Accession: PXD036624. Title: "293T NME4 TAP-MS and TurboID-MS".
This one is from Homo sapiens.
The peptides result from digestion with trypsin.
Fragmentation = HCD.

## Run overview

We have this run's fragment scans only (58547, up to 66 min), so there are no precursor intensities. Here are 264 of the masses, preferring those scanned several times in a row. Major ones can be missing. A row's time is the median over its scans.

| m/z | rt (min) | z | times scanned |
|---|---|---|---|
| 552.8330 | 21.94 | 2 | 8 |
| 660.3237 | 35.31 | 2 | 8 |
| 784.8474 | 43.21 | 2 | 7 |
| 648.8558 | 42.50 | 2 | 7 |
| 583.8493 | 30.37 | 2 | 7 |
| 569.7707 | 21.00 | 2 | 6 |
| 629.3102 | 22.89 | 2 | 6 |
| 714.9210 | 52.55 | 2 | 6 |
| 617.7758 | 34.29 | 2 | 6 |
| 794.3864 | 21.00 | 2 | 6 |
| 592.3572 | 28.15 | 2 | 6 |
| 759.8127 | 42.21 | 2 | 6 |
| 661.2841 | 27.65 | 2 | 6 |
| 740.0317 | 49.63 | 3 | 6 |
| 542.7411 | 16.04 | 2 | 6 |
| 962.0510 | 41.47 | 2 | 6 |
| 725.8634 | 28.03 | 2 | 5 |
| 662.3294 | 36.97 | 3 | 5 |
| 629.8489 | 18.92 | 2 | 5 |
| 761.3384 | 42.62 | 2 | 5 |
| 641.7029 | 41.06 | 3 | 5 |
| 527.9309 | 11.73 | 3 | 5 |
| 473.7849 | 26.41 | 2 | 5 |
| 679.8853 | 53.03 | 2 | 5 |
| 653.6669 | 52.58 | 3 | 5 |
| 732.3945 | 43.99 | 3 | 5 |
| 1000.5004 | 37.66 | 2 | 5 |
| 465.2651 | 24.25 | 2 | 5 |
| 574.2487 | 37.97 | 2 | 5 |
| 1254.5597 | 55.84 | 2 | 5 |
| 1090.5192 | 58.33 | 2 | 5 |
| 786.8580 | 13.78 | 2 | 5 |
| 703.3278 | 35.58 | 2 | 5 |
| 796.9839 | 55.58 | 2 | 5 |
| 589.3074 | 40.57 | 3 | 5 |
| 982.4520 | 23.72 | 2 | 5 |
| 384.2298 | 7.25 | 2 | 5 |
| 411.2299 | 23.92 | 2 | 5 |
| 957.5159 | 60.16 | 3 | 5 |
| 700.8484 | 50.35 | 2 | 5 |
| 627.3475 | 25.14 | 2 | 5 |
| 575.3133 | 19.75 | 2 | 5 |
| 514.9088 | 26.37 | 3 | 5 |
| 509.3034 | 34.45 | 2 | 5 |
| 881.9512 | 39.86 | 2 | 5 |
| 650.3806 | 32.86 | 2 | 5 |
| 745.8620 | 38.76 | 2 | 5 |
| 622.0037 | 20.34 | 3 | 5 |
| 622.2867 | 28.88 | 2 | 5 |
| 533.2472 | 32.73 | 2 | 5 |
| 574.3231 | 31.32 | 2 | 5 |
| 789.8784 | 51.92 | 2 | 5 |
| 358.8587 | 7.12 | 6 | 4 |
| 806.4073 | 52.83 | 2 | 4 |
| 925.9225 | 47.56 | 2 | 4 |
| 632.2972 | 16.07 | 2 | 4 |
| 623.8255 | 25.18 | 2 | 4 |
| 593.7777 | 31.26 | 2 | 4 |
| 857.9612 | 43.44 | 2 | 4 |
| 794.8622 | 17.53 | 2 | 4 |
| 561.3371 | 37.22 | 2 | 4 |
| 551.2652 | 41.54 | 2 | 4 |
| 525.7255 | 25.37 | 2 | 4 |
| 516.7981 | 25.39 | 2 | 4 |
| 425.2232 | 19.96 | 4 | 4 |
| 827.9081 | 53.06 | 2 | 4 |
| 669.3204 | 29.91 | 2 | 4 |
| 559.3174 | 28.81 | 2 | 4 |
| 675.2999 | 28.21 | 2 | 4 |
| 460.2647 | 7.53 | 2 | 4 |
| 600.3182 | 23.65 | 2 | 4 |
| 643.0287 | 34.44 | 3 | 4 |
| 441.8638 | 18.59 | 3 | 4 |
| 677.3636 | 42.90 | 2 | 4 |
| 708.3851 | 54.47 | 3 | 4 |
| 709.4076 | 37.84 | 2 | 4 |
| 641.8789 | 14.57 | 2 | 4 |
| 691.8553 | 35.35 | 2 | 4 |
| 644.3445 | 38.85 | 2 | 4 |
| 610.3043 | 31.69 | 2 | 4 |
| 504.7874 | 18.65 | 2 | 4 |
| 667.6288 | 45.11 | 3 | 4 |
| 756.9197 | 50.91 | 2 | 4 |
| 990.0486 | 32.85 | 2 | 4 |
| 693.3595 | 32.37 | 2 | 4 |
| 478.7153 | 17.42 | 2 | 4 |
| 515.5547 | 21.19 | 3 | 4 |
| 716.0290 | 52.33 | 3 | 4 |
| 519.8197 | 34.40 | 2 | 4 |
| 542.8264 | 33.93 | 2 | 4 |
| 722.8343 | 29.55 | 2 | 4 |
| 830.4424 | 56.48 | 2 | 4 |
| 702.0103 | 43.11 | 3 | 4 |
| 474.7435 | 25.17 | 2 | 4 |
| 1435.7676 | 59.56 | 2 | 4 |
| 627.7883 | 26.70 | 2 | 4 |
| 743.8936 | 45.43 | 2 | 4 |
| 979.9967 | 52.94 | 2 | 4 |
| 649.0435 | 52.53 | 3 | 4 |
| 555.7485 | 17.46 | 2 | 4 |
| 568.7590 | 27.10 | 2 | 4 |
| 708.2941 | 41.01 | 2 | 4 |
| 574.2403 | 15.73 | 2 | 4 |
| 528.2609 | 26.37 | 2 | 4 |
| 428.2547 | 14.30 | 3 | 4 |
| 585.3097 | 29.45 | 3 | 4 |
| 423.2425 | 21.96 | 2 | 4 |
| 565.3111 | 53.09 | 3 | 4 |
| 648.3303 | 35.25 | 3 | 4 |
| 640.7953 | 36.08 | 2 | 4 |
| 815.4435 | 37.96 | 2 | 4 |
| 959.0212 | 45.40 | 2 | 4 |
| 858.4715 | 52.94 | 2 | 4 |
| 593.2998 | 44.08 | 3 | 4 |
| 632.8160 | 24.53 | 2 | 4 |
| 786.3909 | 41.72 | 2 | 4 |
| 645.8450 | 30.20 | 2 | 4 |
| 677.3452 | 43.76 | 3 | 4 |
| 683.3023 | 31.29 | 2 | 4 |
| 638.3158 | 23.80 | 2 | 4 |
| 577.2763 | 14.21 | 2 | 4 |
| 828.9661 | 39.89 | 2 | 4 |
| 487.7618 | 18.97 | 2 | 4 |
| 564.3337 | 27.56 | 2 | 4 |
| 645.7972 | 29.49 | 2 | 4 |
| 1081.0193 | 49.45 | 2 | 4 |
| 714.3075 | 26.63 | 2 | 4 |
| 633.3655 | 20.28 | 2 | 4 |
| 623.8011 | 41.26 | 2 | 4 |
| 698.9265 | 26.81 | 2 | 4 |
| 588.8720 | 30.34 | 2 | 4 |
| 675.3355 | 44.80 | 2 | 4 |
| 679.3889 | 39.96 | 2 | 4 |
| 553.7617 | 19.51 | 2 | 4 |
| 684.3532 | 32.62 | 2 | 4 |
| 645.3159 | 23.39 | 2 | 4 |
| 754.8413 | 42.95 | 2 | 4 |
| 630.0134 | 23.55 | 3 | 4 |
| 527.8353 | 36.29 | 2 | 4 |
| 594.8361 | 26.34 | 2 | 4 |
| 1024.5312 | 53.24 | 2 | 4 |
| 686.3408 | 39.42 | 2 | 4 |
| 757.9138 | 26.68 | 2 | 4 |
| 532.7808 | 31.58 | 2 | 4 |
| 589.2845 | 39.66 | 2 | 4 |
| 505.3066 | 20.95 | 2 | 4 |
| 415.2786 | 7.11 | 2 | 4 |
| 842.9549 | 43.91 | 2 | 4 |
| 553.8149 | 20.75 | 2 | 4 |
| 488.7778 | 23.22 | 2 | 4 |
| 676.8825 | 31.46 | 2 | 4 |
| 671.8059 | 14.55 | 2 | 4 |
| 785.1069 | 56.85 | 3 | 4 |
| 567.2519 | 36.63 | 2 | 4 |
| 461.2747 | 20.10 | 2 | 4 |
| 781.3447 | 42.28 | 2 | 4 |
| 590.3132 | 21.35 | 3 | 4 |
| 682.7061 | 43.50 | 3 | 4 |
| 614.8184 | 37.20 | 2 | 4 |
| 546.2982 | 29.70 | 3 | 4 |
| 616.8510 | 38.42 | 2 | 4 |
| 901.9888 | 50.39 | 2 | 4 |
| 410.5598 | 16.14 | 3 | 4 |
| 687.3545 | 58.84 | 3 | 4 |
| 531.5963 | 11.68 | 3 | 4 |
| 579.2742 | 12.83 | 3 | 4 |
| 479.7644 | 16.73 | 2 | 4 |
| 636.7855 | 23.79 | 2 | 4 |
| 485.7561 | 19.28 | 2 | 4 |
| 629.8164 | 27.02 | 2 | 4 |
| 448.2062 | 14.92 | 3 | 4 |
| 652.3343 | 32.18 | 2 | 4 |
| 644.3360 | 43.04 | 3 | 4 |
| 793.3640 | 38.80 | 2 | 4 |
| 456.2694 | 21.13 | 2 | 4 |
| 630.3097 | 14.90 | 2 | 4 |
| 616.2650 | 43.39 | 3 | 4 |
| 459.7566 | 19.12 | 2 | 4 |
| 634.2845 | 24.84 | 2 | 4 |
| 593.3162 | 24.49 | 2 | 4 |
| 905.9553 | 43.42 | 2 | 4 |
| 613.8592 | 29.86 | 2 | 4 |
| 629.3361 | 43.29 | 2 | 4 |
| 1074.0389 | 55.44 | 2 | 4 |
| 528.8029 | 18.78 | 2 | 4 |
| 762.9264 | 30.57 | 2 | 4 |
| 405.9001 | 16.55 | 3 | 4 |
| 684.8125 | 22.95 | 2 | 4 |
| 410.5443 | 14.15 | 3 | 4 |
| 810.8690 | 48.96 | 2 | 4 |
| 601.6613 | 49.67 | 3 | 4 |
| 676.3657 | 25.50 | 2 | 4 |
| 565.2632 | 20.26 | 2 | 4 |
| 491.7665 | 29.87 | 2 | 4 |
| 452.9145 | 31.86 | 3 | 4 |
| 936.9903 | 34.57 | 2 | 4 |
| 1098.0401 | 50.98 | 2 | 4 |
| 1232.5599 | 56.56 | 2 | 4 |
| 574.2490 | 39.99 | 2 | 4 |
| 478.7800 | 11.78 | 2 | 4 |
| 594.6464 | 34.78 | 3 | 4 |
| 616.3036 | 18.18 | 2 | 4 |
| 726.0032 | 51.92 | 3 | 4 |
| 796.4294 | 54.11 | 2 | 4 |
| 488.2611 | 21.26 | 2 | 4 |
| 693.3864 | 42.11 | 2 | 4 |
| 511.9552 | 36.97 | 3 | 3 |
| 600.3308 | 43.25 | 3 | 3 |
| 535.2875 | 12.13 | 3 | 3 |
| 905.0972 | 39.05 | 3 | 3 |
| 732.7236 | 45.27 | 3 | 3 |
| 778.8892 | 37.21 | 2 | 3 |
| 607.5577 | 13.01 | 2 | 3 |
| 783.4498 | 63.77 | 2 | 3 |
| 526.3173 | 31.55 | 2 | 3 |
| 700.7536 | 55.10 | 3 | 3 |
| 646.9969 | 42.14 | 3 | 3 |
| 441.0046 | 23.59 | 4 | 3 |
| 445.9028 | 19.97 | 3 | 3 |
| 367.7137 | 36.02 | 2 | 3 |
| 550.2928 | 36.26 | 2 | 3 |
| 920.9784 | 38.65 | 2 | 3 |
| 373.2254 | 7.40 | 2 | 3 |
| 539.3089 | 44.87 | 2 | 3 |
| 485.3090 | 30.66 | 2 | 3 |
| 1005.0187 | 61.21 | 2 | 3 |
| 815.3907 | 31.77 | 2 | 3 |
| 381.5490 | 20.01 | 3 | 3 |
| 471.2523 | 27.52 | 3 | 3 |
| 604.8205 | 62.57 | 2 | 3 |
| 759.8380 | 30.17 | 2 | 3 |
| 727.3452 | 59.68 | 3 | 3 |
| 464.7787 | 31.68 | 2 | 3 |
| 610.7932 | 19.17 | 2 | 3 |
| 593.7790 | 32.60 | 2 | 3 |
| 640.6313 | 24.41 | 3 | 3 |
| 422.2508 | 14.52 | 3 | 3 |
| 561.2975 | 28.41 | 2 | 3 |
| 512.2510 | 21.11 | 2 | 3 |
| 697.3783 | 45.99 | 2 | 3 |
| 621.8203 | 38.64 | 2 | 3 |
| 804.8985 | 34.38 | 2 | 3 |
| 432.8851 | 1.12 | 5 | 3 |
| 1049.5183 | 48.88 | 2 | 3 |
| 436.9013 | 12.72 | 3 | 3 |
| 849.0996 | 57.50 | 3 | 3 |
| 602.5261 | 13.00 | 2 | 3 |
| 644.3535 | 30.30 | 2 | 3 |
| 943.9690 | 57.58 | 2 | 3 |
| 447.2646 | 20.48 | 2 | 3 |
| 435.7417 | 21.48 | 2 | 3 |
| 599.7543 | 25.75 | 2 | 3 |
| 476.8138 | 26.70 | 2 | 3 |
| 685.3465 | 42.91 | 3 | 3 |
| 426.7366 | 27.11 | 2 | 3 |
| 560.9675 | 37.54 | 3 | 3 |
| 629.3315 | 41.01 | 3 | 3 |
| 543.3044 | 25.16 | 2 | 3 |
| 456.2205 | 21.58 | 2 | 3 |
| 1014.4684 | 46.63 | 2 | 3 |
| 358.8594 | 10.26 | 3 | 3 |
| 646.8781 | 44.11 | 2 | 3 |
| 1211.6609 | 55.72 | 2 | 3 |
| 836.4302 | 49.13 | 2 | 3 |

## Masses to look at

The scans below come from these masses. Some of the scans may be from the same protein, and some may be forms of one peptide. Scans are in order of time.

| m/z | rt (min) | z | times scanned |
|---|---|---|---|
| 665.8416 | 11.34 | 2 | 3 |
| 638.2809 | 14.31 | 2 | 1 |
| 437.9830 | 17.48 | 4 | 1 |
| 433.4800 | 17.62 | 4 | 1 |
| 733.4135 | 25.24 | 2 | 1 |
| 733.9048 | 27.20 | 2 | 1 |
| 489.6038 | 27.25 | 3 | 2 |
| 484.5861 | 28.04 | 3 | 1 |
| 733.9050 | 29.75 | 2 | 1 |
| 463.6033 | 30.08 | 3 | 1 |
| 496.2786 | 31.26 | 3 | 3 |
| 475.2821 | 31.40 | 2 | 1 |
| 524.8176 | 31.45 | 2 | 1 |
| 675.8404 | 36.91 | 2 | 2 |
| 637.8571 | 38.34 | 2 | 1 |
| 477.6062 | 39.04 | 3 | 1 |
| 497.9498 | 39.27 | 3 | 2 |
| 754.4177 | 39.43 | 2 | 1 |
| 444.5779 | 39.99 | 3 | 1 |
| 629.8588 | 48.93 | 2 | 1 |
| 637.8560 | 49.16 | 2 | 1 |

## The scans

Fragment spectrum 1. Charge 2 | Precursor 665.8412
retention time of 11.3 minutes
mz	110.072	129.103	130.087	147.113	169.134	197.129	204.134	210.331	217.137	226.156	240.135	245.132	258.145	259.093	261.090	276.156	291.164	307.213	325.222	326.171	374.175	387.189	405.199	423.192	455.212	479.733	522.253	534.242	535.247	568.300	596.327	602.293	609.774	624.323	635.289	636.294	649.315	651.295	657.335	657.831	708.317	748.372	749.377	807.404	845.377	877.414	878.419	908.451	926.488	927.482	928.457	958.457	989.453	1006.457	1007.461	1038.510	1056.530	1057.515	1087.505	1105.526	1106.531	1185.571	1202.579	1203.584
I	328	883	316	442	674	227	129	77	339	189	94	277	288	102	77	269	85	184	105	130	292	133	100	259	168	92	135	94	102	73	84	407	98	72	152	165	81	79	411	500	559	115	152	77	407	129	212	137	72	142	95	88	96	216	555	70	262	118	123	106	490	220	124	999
Putative IDs:
- KPVEELTEEEK: confident, 99%
Protein: Small ribosomal subunit protein uS7m (MRPS7, Q9Y2R9)
Identified fragments:
* 129.103 = y1-H2O
* 130.087 = y1-NH3
* 147.113 = y1
* 226.156 = b2
* 258.145 = y2-H2O
* 276.156 = y2
* 307.213 = b3-H2O
* 325.222 = b3
* 326.171 = internal PVE
* 387.189 = y3-H2O
* 405.199 = y3
* 455.212 = internal PVEE
* 534.242 = y4
* 568.300 = internal PVEEL
* 635.289 = y5
* 657.335 = parent-NH3²⁺
* 657.831 = parent-NH3²⁺ 13C
* 748.372 = y6
* 877.414 = y7
* 926.488 = b8
* 1006.457 = y8
* 1105.526 = y9
* 1202.579 = y10

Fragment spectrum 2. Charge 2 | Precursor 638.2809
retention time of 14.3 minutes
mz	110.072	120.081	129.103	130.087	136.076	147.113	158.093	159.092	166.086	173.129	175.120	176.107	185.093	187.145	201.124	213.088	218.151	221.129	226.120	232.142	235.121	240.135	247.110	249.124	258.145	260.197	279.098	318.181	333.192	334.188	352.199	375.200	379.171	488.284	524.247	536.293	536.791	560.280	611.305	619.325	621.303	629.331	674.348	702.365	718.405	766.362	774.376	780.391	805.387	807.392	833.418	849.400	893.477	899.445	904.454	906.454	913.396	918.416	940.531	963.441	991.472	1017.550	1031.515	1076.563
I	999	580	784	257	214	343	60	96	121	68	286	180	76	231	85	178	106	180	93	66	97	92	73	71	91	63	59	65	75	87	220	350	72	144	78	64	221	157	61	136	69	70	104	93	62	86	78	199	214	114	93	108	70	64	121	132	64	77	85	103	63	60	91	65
Putative IDs:
- FTNM(ox)M(ox)MIGGNK: probable, 95%
Protein: Small ribosomal subunit protein uS7m (MRPS7, Q9Y2R9)
Identified fragments:
* 120.081 = Imm-F
* 129.103 = y1-H2O
* 130.087 = y1-NH3
* 147.113 = y1
* 221.129 = a2
* 249.124 = b2
* 318.181 = y3
* 375.200 = y4
* 488.284 = y5
* 619.325 = y6
* 702.365 = y7-CH4SO
* 766.362 = y7
* 849.400 = y8-CH4SO
* 913.396 = y8
* 963.441 = y9-CH4SO

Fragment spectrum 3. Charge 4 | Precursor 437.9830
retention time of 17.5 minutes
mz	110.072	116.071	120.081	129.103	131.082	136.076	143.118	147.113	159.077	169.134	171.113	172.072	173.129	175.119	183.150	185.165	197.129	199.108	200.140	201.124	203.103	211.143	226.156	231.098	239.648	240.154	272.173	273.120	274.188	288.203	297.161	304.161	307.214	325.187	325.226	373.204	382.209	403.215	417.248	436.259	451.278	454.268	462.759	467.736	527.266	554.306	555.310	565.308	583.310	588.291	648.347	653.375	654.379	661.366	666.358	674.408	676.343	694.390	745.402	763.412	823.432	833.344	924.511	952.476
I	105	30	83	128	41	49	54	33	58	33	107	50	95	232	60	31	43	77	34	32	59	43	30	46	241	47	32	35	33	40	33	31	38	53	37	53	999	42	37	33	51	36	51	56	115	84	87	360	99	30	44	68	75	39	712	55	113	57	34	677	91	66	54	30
Against scan 1, the neutral mass is about 418.24 Da heavier. The peaks in common include that scan's b2 and b3. Moved by the same mass: that scan's y2 to 694.390 (y5 here), y3 to 823.432 (y6 here), y4 to 952.476 (y7 here).
Putative IDs:
- KPVEELTEEEKYVR: confident, 99%
Protein: Small ribosomal subunit protein uS7m (MRPS7, Q9Y2R9)
Identified fragments:
* 136.076 = Imm-Y
* 175.119 = y1
* 226.156 = b2
* 274.188 = y2
* 307.214 = b3-H2O
* 325.226 = b3
* 403.215 = y6-H2O²⁺
* 436.259 = b4-H2O
* 454.268 = b4
* 467.736 = y7-H2O²⁺
* 527.266 = y8²⁺
* 583.310 = b5
* 694.390 = y5
* 823.432 = y6
* 952.476 = y7
Another precursor seems to contribute: TGNLGNVVHIER, charge 3, m/z 436.91; its peaks: b2 159.077, b3 273.120, y2 304.161, y3 417.248, y4 554.306, y5 653.375

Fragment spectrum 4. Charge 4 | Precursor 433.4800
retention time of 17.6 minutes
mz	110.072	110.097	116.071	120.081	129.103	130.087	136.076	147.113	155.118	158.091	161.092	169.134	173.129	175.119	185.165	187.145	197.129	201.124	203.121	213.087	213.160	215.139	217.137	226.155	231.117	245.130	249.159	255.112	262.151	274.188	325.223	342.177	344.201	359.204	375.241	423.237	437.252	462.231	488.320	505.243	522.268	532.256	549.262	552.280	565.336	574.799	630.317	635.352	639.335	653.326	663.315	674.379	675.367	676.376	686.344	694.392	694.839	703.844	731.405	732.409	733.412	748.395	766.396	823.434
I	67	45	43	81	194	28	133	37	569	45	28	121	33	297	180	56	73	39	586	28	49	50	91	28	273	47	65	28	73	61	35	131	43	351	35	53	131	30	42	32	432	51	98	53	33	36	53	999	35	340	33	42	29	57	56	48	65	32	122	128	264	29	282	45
Putative IDs: no peptide assigned

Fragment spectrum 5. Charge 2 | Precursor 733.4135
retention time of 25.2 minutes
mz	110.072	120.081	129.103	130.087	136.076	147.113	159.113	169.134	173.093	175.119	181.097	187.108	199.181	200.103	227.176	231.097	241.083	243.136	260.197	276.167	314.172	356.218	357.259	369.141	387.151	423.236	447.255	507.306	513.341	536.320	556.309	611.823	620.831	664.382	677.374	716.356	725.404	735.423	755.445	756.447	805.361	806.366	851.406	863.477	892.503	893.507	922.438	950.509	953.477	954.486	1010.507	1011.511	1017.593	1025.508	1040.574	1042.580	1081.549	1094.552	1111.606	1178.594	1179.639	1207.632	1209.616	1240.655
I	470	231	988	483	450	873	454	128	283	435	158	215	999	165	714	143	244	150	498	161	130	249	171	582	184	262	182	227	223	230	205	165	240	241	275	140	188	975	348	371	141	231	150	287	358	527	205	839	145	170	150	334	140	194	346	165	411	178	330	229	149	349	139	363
Putative IDs:
- LLEAFHNQGPVIK: confident, 99%
Protein: Small ribosomal subunit protein uS7m (MRPS7, Q9Y2R9)
Identified fragments:
* 110.072 = Imm-H
* 120.081 = Imm-F
* 129.103 = y1-H2O
* 130.087 = y1-NH3
* 147.113 = y1
* 199.181 = a2
* 227.176 = b2
* 260.197 = y2
* 314.172 = internal LEA
* 356.218 = b3
* 513.341 = y5
* 556.309 = b5-H2O
* 755.445 = y7
* 892.503 = y8
* 953.477 = b8
* 954.486 = b8 13C
* 1010.507 = b9
Another precursor seems to contribute: EEQMSQAQLFTR, charge 2, m/z 734.35; its peaks: y1 175.119, y2 276.167, b3 387.151, y3 423.236, y4 536.320, y5 664.382, y7 863.477, y8 950.509, y9 1081.549

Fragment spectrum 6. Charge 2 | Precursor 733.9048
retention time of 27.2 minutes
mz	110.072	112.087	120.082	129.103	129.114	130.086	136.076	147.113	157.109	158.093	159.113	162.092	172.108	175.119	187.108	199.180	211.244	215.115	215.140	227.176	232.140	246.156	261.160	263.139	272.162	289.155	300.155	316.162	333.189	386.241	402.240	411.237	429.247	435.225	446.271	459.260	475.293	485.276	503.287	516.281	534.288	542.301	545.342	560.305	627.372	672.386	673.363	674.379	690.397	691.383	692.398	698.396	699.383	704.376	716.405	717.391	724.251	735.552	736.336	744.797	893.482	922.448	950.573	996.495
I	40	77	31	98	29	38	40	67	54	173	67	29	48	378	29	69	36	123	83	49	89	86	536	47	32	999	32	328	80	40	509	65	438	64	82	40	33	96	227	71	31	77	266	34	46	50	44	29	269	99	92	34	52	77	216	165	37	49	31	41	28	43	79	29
Putative IDs: no confident match

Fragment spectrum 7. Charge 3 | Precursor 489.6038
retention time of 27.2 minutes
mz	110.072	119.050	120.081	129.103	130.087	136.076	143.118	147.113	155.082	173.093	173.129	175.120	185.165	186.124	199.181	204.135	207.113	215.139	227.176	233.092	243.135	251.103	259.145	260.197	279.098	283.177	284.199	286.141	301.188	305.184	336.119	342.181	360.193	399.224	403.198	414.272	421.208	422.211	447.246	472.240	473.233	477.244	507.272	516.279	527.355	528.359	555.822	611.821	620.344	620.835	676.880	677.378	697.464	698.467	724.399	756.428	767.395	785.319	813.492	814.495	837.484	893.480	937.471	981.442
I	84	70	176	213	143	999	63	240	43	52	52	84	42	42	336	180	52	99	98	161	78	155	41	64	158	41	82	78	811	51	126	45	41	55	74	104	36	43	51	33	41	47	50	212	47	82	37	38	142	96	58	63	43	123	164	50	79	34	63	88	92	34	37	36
Putative IDs:
- LLEAFHN(deam)QGPVIK: possible, 45%
- LLEAFHNQ(deam)GPVIK: unlikely, 10%
Protein: Small ribosomal subunit protein uS7m (MRPS7, Q9Y2R9), if the peptide is right
Identified fragments, assuming the first:
* 110.072 = Imm-H
* 120.081 = Imm-F
* 129.103 = y1-H2O
* 130.087 = y1-NH3
* 147.113 = y1
* 199.181 = a2
* 227.176 = b2
* 260.197 = y2
* 447.246 = y8²⁺
* 611.821 = y11-H2O²⁺
* 756.428 = y7
* 893.480 = y8

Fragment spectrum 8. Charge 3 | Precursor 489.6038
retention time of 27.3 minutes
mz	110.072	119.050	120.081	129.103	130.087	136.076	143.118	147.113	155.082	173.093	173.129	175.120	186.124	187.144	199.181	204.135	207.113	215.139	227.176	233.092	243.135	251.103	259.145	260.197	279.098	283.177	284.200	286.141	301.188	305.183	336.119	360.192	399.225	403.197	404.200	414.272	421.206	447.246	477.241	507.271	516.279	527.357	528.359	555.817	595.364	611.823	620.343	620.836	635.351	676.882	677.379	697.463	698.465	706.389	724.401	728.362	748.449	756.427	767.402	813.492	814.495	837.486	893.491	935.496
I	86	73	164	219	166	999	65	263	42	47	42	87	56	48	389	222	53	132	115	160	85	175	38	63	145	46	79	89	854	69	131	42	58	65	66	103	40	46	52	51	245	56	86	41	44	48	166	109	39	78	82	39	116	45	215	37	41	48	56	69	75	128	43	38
Putative IDs:
- LLEAFHN(deam)QGPVIK: possible, 50%
- LLEAFHNQ(deam)GPVIK: unlikely, 10%
Protein: Small ribosomal subunit protein uS7m (MRPS7, Q9Y2R9), if the peptide is right
Identified fragments, assuming the first:
* 110.072 = Imm-H
* 120.081 = Imm-F
* 129.103 = y1-H2O
* 130.087 = y1-NH3
* 147.113 = y1
* 199.181 = a2
* 227.176 = b2
* 260.197 = y2
* 447.246 = y8²⁺
* 756.427 = y7
* 893.491 = y8

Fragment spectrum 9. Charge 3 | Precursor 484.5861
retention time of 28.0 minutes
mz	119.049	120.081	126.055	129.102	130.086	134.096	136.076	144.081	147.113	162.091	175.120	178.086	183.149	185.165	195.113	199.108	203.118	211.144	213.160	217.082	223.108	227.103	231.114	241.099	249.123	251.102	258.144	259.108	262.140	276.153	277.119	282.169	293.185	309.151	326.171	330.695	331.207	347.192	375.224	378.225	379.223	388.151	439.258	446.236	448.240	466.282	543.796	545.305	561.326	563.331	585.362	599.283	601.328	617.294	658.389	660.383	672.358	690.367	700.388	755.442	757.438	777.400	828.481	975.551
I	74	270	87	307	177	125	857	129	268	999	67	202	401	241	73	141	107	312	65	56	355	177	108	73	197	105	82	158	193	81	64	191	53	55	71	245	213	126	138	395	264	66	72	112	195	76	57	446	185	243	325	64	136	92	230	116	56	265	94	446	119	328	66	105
Putative IDs:
- YSPEFKDPLIDK: confident, 99%
Protein: Small ribosomal subunit protein uS7m (MRPS7, Q9Y2R9)
Identified fragments:
* 120.081 = Imm-F
* 129.102 = y1-H2O
* 130.086 = y1-NH3
* 136.076 = Imm-Y
* 147.113 = y1
* 223.108 = a2
* 251.102 = b2
* 262.140 = y2
* 293.185 = y5²⁺
* 326.171 = internal DPL
* 375.224 = y3
* 439.258 = internal DPLI
* 543.796 = y9-H2O²⁺
* 585.362 = y5
* 601.328 = y10²⁺
* 617.294 = internal PEFKD
* 700.388 = y6
* 828.481 = y7
* 975.551 = y8

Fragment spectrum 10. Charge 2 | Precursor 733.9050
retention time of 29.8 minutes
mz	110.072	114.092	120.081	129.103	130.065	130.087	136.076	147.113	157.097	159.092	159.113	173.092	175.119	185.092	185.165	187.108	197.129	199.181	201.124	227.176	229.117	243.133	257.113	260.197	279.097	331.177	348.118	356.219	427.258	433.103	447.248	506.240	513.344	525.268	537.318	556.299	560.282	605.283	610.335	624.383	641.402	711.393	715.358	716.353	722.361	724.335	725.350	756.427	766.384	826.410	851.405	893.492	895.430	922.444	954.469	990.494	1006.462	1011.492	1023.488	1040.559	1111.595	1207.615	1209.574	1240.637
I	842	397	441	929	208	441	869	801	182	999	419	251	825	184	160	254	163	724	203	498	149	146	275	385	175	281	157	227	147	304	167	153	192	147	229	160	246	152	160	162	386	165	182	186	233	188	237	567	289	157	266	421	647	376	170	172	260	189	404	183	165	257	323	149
Compared with scan 5, this peptide measures about 0.98 Da heavier. The peaks in common include that scan's b2, b3, y1, y2 and y5. Shifted by that mass: that scan's b8 to 954.469, b9 to 1011.492, y7 to 756.427, y8 to 893.492.
Putative IDs:
- LLEAFHN(deam)QGPVIK: confident, 99%
Protein: Small ribosomal subunit protein uS7m (MRPS7, Q9Y2R9)
Identified fragments:
* 110.072 = Imm-H
* 120.081 = Imm-F
* 129.103 = y1-H2O
* 130.087 = y1-NH3
* 147.113 = y1
* 199.181 = a2
* 227.176 = b2
* 260.197 = y2
* 356.219 = b3
* 427.258 = b4
* 447.248 = y8²⁺
* 513.344 = y5
* 556.299 = y10²⁺
* 624.383 = y6-NH3
* 641.402 = y6
* 711.393 = b6
* 756.427 = y7
* 826.410 = b7
* 893.492 = y8
* 954.469 = b8
* 1011.492 = b9
* 1040.559 = y9
* 1111.595 = y10
* 1207.615 = b11
* 1240.637 = y11

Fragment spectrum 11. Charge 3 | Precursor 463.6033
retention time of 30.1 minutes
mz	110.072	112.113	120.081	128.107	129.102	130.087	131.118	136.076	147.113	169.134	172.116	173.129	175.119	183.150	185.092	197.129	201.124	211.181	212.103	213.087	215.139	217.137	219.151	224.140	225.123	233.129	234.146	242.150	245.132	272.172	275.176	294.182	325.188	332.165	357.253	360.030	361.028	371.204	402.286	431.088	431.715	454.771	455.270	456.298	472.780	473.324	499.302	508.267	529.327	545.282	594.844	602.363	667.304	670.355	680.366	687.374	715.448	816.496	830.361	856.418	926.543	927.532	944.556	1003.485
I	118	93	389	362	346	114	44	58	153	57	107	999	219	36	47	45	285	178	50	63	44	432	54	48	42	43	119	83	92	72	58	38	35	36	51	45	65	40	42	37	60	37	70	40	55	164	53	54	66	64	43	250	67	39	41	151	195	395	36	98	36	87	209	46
Putative IDs:
- SLMIQTLEAVKR: confident, 99%
Protein: Small ribosomal subunit protein uS7m (MRPS7, Q9Y2R9)
Identified fragments:
* 173.129 = a2
* 175.119 = y1
* 197.129 = internal TL-H2O
* 201.124 = b2
* 215.139 = internal TL
* 217.137 = internal LM-CO
* 242.150 = internal IQ
* 245.132 = internal LM
* 332.165 = b3
* 402.286 = y3
* 456.298 = y4-NH3
* 472.780 = y8²⁺
* 473.324 = y4
* 529.327 = y9²⁺
* 594.844 = y10²⁺
* 602.363 = y5
* 715.448 = y6
* 816.496 = y7
* 926.543 = y8-H2O
* 927.532 = y8-NH3
* 944.556 = y8

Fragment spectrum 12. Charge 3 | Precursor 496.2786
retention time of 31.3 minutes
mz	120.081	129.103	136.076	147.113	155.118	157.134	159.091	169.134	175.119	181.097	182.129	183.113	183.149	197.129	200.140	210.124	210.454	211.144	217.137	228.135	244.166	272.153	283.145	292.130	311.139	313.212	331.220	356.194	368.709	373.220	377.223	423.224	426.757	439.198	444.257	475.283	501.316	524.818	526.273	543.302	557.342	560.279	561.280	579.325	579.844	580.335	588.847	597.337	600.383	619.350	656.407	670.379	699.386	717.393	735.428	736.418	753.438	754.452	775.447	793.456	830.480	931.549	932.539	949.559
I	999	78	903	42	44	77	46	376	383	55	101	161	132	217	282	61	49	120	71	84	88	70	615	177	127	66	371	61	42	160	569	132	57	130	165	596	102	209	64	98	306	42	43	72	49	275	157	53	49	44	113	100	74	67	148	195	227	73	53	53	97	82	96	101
Putative IDs:
- FYQVPVPLPDRR: confident, 99%
Protein: Small ribosomal subunit protein uS7m (MRPS7, Q9Y2R9)
Identified fragments:
* 120.081 = Imm-F
* 136.076 = Imm-Y
* 169.134 = internal VP-CO
* 175.119 = y1
* 183.149 = internal PL-CO
* 197.129 = internal VP
* 200.140 = internal QV-CO
* 211.144 = internal PL
* 228.135 = internal QV
* 272.153 = y4²⁺
* 283.145 = a2
* 292.130 = internal YQ
* 311.139 = b2
* 313.212 = y2-H2O
* 331.220 = y2
* 368.709 = y6-NH3²⁺
* 377.223 = y6²⁺
* 423.224 = internal PLPD
* 426.757 = y7²⁺
* 439.198 = b3
* 475.283 = y8²⁺
* 524.818 = y9²⁺
* 526.273 = y4-NH3
* 543.302 = y4
* 579.325 = internal PLPDR
* 579.844 = y10-H2O²⁺
* 580.335 = y10-NH3²⁺
* 588.847 = y10²⁺
* 619.350 = internal PVPLPD
* 670.379 = y11²⁺
* 735.428 = y6-H2O
* 736.418 = y6-NH3
* 753.438 = y6
* 931.549 = y8-H2O
* 932.539 = y8-NH3
* 949.559 = y8
Another precursor seems to contribute: KQYPISLVLAPTR, charge 3, m/z 495.97; its peaks: y3 373.220, y4 444.257, y5 557.342, y6 656.407, b6 717.393, b7 830.480

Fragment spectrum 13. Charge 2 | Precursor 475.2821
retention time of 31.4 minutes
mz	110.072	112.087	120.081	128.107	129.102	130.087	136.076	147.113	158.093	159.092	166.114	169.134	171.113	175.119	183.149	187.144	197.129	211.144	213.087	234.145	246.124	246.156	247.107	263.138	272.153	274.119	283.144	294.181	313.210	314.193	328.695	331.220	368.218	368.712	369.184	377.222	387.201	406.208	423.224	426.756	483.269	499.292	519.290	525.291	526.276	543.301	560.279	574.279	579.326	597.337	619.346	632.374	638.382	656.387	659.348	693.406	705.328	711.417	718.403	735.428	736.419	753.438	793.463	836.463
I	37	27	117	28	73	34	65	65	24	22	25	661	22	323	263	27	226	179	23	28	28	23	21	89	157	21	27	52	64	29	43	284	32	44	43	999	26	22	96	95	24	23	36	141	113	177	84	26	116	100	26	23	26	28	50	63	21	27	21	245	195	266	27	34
Relative to scan 12, this peptide measures about 537.26 Da lighter. Recurring here: scan 12's y1, y2, y4, y4²⁺, y6, y6²⁺ and y7²⁺.
Putative IDs:
- PVPLPDRR: confident, 99%
Protein: Small ribosomal subunit protein uS7m (MRPS7, Q9Y2R9)
Identified fragments:
* 112.087 = Imm-R-NH3
* 158.093 = y1-NH3
* 169.134 = a2
* 175.119 = y1
* 183.149 = internal PL-CO
* 197.129 = b2
* 211.144 = internal PL
* 213.087 = internal PD
* 272.153 = y4²⁺
* 294.181 = b3
* 313.210 = y2-H2O
* 314.193 = y2-NH3
* 328.695 = y5²⁺
* 331.220 = y2
* 368.218 = y6-H2O²⁺
* 368.712 = y6-NH3²⁺
* 377.222 = y6²⁺
* 423.224 = internal PLPD
* 426.756 = y7²⁺
* 525.291 = y4-H2O
* 526.276 = y4-NH3
* 543.301 = y4
* 579.326 = internal PLPDR
* 619.346 = b6
* 656.387 = y5
* 735.428 = y6-H2O
* 753.438 = y6

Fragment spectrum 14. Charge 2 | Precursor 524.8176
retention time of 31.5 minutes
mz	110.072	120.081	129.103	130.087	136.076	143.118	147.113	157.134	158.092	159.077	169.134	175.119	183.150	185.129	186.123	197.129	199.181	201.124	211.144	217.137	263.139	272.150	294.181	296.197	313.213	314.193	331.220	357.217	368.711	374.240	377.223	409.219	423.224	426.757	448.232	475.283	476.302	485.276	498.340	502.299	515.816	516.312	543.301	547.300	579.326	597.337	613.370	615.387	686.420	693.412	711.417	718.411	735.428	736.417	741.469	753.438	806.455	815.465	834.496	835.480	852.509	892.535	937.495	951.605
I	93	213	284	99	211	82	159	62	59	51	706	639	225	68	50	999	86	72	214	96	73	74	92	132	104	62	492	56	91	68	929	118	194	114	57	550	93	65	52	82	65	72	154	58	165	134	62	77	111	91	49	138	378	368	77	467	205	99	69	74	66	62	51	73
Relative to scan 13, this peptide measures about 99.07 Da heavier. Recurring here: that scan's y1, y2, y4, y6, y6²⁺ and y7²⁺. Moved by the same mass: scan 13's b2 to 296.197 (b3 here), b6 to 718.411 (b7 here).
Putative IDs:
- VPVPLPDRR: confident, 99%
Protein: Small ribosomal subunit protein uS7m (MRPS7, Q9Y2R9)
Identified fragments:
* 158.092 = y1-NH3
* 169.134 = a2
* 175.119 = y1
* 183.150 = internal PL-CO
* 197.129 = b2
* 211.144 = internal PL
* 294.181 = internal PVP
* 296.197 = b3
* 313.213 = y2-H2O
* 314.193 = y2-NH3
* 331.220 = y2
* 368.711 = y6-NH3²⁺
* 377.223 = y6²⁺
* 423.224 = internal PLPD
* 426.757 = y7²⁺
* 475.283 = y8²⁺
* 515.816 = parent-H2O²⁺
* 543.301 = y4
* 579.326 = internal PLPDR
* 718.411 = b7
* 735.428 = y6-H2O
* 736.417 = y6-NH3
* 753.438 = y6
* 834.496 = y7-H2O
* 835.480 = y7-NH3
* 852.509 = y7

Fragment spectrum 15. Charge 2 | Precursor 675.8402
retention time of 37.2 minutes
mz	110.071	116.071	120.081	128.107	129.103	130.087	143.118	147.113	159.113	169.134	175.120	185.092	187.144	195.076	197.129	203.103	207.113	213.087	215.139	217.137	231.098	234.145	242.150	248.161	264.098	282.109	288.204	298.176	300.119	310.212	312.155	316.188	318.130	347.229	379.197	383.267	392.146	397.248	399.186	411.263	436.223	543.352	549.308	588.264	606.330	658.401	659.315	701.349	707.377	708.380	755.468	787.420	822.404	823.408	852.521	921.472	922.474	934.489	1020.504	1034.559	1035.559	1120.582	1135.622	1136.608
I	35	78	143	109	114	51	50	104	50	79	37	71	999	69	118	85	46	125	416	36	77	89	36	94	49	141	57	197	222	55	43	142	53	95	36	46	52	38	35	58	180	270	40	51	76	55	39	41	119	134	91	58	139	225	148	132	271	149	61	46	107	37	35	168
Putative IDs:
- (ac)-TSSVFEDPVISK: probable, 85%
Protein: Small ribosomal subunit protein uS7m (MRPS7, Q9Y2R9)
Identified fragments:
* 116.071 = a1
* 120.081 = Imm-F
* 129.103 = y1-H2O
* 130.087 = y1-NH3
* 147.113 = y1
* 203.103 = a2
* 213.087 = b2-H2O
* 231.098 = b2
* 234.145 = y2
* 300.119 = b3-H2O
* 310.212 = internal PVI
* 312.155 = internal DPV
* 318.130 = b3
* 347.229 = y3
* 392.146 = internal FED
* 397.248 = internal PVIS
* 399.186 = b4-H2O
* 543.352 = y5
* 787.420 = y7
* 934.489 = y8
* 1120.582 = y10

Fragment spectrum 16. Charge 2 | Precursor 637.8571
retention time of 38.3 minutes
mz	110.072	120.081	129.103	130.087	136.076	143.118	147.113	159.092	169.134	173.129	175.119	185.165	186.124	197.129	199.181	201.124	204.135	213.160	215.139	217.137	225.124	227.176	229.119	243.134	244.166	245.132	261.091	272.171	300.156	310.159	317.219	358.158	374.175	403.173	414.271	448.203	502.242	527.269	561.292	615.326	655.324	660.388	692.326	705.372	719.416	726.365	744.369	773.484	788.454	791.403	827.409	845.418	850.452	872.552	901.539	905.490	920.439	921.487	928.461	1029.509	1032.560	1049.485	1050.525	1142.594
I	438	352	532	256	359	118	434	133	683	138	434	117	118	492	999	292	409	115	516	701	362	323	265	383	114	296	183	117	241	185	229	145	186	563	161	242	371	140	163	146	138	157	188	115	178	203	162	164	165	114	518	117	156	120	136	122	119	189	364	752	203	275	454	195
Putative IDs:
- (ac)-SLMIQTLEAVK: probable, 85%
Protein: Small ribosomal subunit protein uS7m (MRPS7, Q9Y2R9)
Identified fragments:
* 129.103 = y1-H2O
* 130.087 = y1-NH3
* 147.113 = y1
* 215.139 = a2
* 225.124 = b2-H2O
* 243.134 = b2
* 300.156 = internal EAV
* 317.219 = y3
* 374.175 = b3
* 615.326 = b5
* 660.388 = y6
* 788.454 = y7
* 901.539 = y8
* 1029.509 = b9
* 1032.560 = y9

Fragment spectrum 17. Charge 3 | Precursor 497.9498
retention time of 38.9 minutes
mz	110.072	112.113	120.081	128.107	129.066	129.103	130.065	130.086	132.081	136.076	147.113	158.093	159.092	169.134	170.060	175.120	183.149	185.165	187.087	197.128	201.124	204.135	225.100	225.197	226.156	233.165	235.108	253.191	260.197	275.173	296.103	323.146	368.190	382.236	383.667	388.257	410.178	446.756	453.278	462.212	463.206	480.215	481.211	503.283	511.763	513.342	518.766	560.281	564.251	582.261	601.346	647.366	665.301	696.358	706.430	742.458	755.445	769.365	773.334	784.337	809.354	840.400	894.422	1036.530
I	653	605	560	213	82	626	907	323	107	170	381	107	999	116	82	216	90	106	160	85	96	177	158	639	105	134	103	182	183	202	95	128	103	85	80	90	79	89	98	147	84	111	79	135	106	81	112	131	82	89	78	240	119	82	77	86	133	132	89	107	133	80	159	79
Compared with scan 5, the neutral mass is about 26.02 Da heavier. The peaks in common include scan 5's y1, y2, y5 and y7. Moved by the same mass: that scan's b2 to 253.191, b3 to 382.236, b9 to 1036.530.
Putative IDs:
- (+26)-LLEAFHNQGPVIK: probable, 85%
Protein: Small ribosomal subunit protein uS7m (MRPS7, Q9Y2R9)
Identified fragments:
* 110.072 = Imm-H
* 112.113 = a1
* 120.081 = Imm-F
* 129.103 = y1-H2O
* 130.086 = y1-NH3
* 147.113 = y1
* 225.197 = a2
* 253.191 = b2
* 260.197 = y2
* 382.236 = b3
* 446.756 = y8²⁺
* 453.278 = b4
* 513.342 = y5
* 518.766 = b9²⁺
* 755.445 = y7
* 1036.530 = b9

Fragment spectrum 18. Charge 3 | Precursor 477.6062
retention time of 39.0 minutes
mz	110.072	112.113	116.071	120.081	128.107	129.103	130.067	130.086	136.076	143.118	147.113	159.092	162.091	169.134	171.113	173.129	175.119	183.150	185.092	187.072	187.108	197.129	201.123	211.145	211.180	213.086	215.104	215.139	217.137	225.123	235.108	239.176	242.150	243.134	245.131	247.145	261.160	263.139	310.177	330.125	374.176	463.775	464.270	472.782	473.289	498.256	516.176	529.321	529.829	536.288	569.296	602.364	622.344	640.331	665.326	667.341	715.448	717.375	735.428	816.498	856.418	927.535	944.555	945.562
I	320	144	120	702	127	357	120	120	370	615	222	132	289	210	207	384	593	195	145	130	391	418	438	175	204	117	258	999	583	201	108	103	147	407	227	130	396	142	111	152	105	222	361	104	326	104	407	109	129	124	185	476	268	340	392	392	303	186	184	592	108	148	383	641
Compared with scan 11, this peptide measures about 42.01 Da heavier. Recurring here: scan 11's y1, y5, y6, y7, y8, y8²⁺ and y9²⁺. Shifted by that mass: that scan's b2 to 243.134, b3 to 374.176.
Putative IDs:
- (ac)-SLMIQTLEAVKR: likely, 80%
Protein: Small ribosomal subunit protein uS7m (MRPS7, Q9Y2R9), if the peptide is right
Identified fragments:
* 175.119 = y1
* 215.139 = a2
* 225.123 = b2-H2O
* 243.134 = b2
* 374.176 = b3
* 463.775 = y8-H2O²⁺
* 464.270 = y8-NH3²⁺
* 472.782 = y8²⁺
* 529.321 = y9²⁺
* 602.364 = y5
* 715.448 = y6
* 816.498 = y7
* 927.535 = y8-NH3
* 944.555 = y8

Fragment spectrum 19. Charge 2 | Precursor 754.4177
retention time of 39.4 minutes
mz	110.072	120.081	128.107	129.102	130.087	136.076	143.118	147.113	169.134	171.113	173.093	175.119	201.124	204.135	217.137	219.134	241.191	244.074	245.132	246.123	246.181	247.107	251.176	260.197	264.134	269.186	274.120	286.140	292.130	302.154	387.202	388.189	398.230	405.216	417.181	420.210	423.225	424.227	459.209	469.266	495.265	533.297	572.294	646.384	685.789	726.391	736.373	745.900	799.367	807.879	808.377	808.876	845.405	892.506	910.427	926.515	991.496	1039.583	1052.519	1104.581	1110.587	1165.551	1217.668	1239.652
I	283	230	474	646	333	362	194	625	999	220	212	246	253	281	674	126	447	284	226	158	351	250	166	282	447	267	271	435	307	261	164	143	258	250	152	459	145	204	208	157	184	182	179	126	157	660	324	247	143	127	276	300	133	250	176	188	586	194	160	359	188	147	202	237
Relative to scan 5, this peptide measures about 42.01 Da heavier. Shared peaks include that scan's y1, y2 and y8. Shifted by that mass: scan 5's b2 to 269.186, b3 to 398.230, b9 to 1052.519.
Putative IDs:
- (ac)-LLEAFHNQGPVIK: probable, 85%
Protein: Small ribosomal subunit protein uS7m (MRPS7, Q9Y2R9)
Identified fragments:
* 110.072 = Imm-H
* 120.081 = Imm-F
* 128.107 = a1
* 129.102 = y1-H2O
* 130.087 = y1-NH3
* 147.113 = y1
* 241.191 = a2
* 251.176 = b2-H2O
* 260.197 = y2
* 269.186 = b2
* 398.230 = b3
* 469.266 = b4
* 745.900 = parent-NH3²⁺
* 892.506 = y8
* 1052.519 = b9
* 1239.652 = y11

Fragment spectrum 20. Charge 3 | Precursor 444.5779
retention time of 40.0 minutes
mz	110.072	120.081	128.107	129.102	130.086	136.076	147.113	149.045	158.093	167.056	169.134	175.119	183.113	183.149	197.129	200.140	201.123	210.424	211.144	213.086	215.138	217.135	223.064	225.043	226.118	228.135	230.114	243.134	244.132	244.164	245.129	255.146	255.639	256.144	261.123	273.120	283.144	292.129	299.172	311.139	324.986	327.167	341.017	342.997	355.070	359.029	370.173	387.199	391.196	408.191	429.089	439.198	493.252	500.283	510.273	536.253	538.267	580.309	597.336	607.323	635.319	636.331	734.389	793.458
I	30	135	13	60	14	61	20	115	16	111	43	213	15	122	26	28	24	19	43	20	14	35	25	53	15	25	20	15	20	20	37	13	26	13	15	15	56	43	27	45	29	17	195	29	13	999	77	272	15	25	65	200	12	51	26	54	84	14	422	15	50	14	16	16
Putative IDs:
- FYQVPVPLPDR picked at isotope +1: confident, 99%
Protein: Small ribosomal subunit protein uS7m (MRPS7, Q9Y2R9)
Identified fragments:
* 120.081 = Imm-F
* 136.076 = Imm-Y
* 158.093 = y1-NH3
* 169.134 = internal VP-CO
* 175.119 = y1
* 183.149 = internal PL-CO
* 197.129 = internal VP
* 200.140 = internal QV-CO
* 211.144 = internal PL
* 213.086 = internal PD
* 228.135 = internal QV
* 273.120 = y2-NH3
* 283.144 = a2
* 292.129 = internal YQ
* 299.172 = y5²⁺
* 311.139 = b2
* 370.173 = y3-NH3
* 387.199 = y3
* 391.196 = internal YQV
* 439.198 = b3
* 500.283 = y4
* 510.273 = a4
* 538.267 = b4
* 580.309 = y5-NH3
* 597.336 = y5
* 607.323 = a5
* 635.319 = b5
* 734.389 = b6
* 793.458 = y7

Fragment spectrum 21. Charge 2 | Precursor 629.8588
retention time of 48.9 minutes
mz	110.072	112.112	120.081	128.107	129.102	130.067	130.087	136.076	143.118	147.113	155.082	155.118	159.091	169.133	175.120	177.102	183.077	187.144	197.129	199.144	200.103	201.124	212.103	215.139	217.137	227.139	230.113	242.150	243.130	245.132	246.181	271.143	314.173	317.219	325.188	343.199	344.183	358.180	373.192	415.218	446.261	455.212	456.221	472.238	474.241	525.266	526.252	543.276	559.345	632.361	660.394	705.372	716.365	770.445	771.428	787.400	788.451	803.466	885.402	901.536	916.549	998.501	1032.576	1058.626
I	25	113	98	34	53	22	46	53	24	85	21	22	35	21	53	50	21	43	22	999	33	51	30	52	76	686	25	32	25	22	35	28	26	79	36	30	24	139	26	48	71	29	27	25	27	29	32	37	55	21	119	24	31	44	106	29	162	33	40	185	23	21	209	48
Compared with scan 16, the neutral mass is about 16.00 Da lighter. The peaks in common include that scan's y1, y3, y6, y7, y8 and y9. Moved by the same mass: scan 16's b2 to 227.139, b3 to 358.180.
Putative IDs:
- (+26)-SLMIQTLEAVK: likely, 80%
Protein: Small ribosomal subunit protein uS7m (MRPS7, Q9Y2R9), if the peptide is right
Identified fragments:
* 129.102 = y1-H2O
* 130.087 = y1-NH3
* 147.113 = y1
* 187.144 = internal TL-CO
* 197.129 = internal TL-H2O
* 199.144 = a2
* 212.103 = internal QT-H2O
* 215.139 = internal TL
* 217.137 = internal LM-CO
* 227.139 = b2
* 230.113 = internal QT
* 242.150 = internal IQ
* 245.132 = internal LM
* 246.181 = y2
* 314.173 = internal LEA
* 317.219 = y3
* 325.188 = internal IQT-H2O
* 343.199 = internal IQT
* 344.183 = internal TLE
* 358.180 = b3
* 373.192 = internal MIQ
* 415.218 = internal TLEA
* 446.261 = y4
* 472.238 = internal QTLE
* 474.241 = internal MIQT
* 559.345 = y5
* 660.394 = y6
* 770.445 = y7-H2O
* 771.428 = y7-NH3
* 788.451 = y7
* 901.536 = y8
* 1032.576 = y9

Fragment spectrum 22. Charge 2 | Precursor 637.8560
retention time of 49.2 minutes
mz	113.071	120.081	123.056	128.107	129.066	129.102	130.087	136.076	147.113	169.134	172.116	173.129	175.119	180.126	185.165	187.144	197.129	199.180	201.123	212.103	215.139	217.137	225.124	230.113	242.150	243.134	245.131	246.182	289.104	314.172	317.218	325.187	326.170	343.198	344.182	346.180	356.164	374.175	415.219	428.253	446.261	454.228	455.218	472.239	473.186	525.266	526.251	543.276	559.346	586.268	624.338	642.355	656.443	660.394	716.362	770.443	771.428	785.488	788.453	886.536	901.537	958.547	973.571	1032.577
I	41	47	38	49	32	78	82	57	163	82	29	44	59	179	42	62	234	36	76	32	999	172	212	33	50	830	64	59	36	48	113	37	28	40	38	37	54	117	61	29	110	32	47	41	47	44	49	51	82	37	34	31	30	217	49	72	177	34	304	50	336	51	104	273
Same precursor as scan 16, but 11 min later. Shared peaks include scan 16's b2, b3, y1, y3, y6, y7, y8 and y9.
Putative IDs:
- (ac)-SLMIQTLEAVK: likely, 80%
Protein: Small ribosomal subunit protein uS7m (MRPS7, Q9Y2R9), if the peptide is right
Identified fragments:
* 129.102 = y1-H2O
* 130.087 = y1-NH3
* 147.113 = y1
* 212.103 = internal QT-H2O
* 215.139 = a2
* 217.137 = internal LM-CO
* 225.124 = b2-H2O
* 230.113 = internal QT
* 242.150 = internal IQ
* 243.134 = b2
* 245.131 = internal LM
* 246.182 = y2
* 314.172 = internal LEA
* 317.218 = y3
* 325.187 = internal IQT-H2O
* 326.170 = internal TLE-H2O
* 343.198 = internal IQT
* 344.182 = internal TLE
* 346.180 = a3
* 356.164 = b3-H2O
* 374.175 = b3
* 415.219 = internal TLEA
* 428.253 = y4-H2O
* 446.261 = y4
* 472.239 = internal QTLE
* 559.346 = y5
* 660.394 = y6
* 716.362 = b6
* 770.443 = y7-H2O
* 771.428 = y7-NH3
* 788.453 = y7
* 901.537 = y8
* 1032.577 = y9

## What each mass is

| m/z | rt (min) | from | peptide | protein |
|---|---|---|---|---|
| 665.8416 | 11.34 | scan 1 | KPVEELTEEEK | MRPS7 |
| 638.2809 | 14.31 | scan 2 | FTNM(ox)M(ox)MIGGNK | MRPS7 |
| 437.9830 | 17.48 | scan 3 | KPVEELTEEEKYVR | MRPS7 |
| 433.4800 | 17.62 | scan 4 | not assigned | - |
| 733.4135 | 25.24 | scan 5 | LLEAFHNQGPVIK | MRPS7 |
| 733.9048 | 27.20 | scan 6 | not assigned | - |
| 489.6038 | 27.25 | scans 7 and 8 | LLEAFHN(deam)QGPVIK (only a guess) | MRPS7, if the peptide is right |
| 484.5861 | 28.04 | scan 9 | YSPEFKDPLIDK | MRPS7 |
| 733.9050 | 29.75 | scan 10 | LLEAFHN(deam)QGPVIK | MRPS7 |
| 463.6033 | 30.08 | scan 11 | SLMIQTLEAVKR | MRPS7 |
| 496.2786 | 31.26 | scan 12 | FYQVPVPLPDRR | MRPS7 |
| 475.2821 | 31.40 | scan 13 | PVPLPDRR | MRPS7 |
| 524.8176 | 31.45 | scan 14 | VPVPLPDRR | MRPS7 |
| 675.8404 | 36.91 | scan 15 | (ac)-TSSVFEDPVISK | MRPS7 |
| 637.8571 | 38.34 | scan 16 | (ac)-SLMIQTLEAVK | MRPS7 |
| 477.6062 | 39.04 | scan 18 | (ac)-SLMIQTLEAVKR (uncertain) | MRPS7, if the peptide is right |
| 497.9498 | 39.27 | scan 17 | (+26)-LLEAFHNQGPVIK | MRPS7 |
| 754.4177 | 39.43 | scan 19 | (ac)-LLEAFHNQGPVIK | MRPS7 |
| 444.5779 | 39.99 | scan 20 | FYQVPVPLPDR picked at isotope +1 | MRPS7 |
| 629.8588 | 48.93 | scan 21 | (+26)-SLMIQTLEAVK (uncertain) | MRPS7, if the peptide is right |
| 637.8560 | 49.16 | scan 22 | (ac)-SLMIQTLEAVK (uncertain) | MRPS7, if the peptide is right |

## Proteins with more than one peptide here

- Scans 1, 2, 3, 5, 9, 10, 11, 12, 13, 14, 15, 16, 17, 19 and 20: 12 peptides of Small ribosomal subunit protein uS7m (MRPS7, Q9Y2R9). These scans cover residues 37-48, 53-66, 82-104, 109-120, 167-178 and 209-221 of its 242 residues. Scans 7, 8, 18, 21 and 22 may belong here too.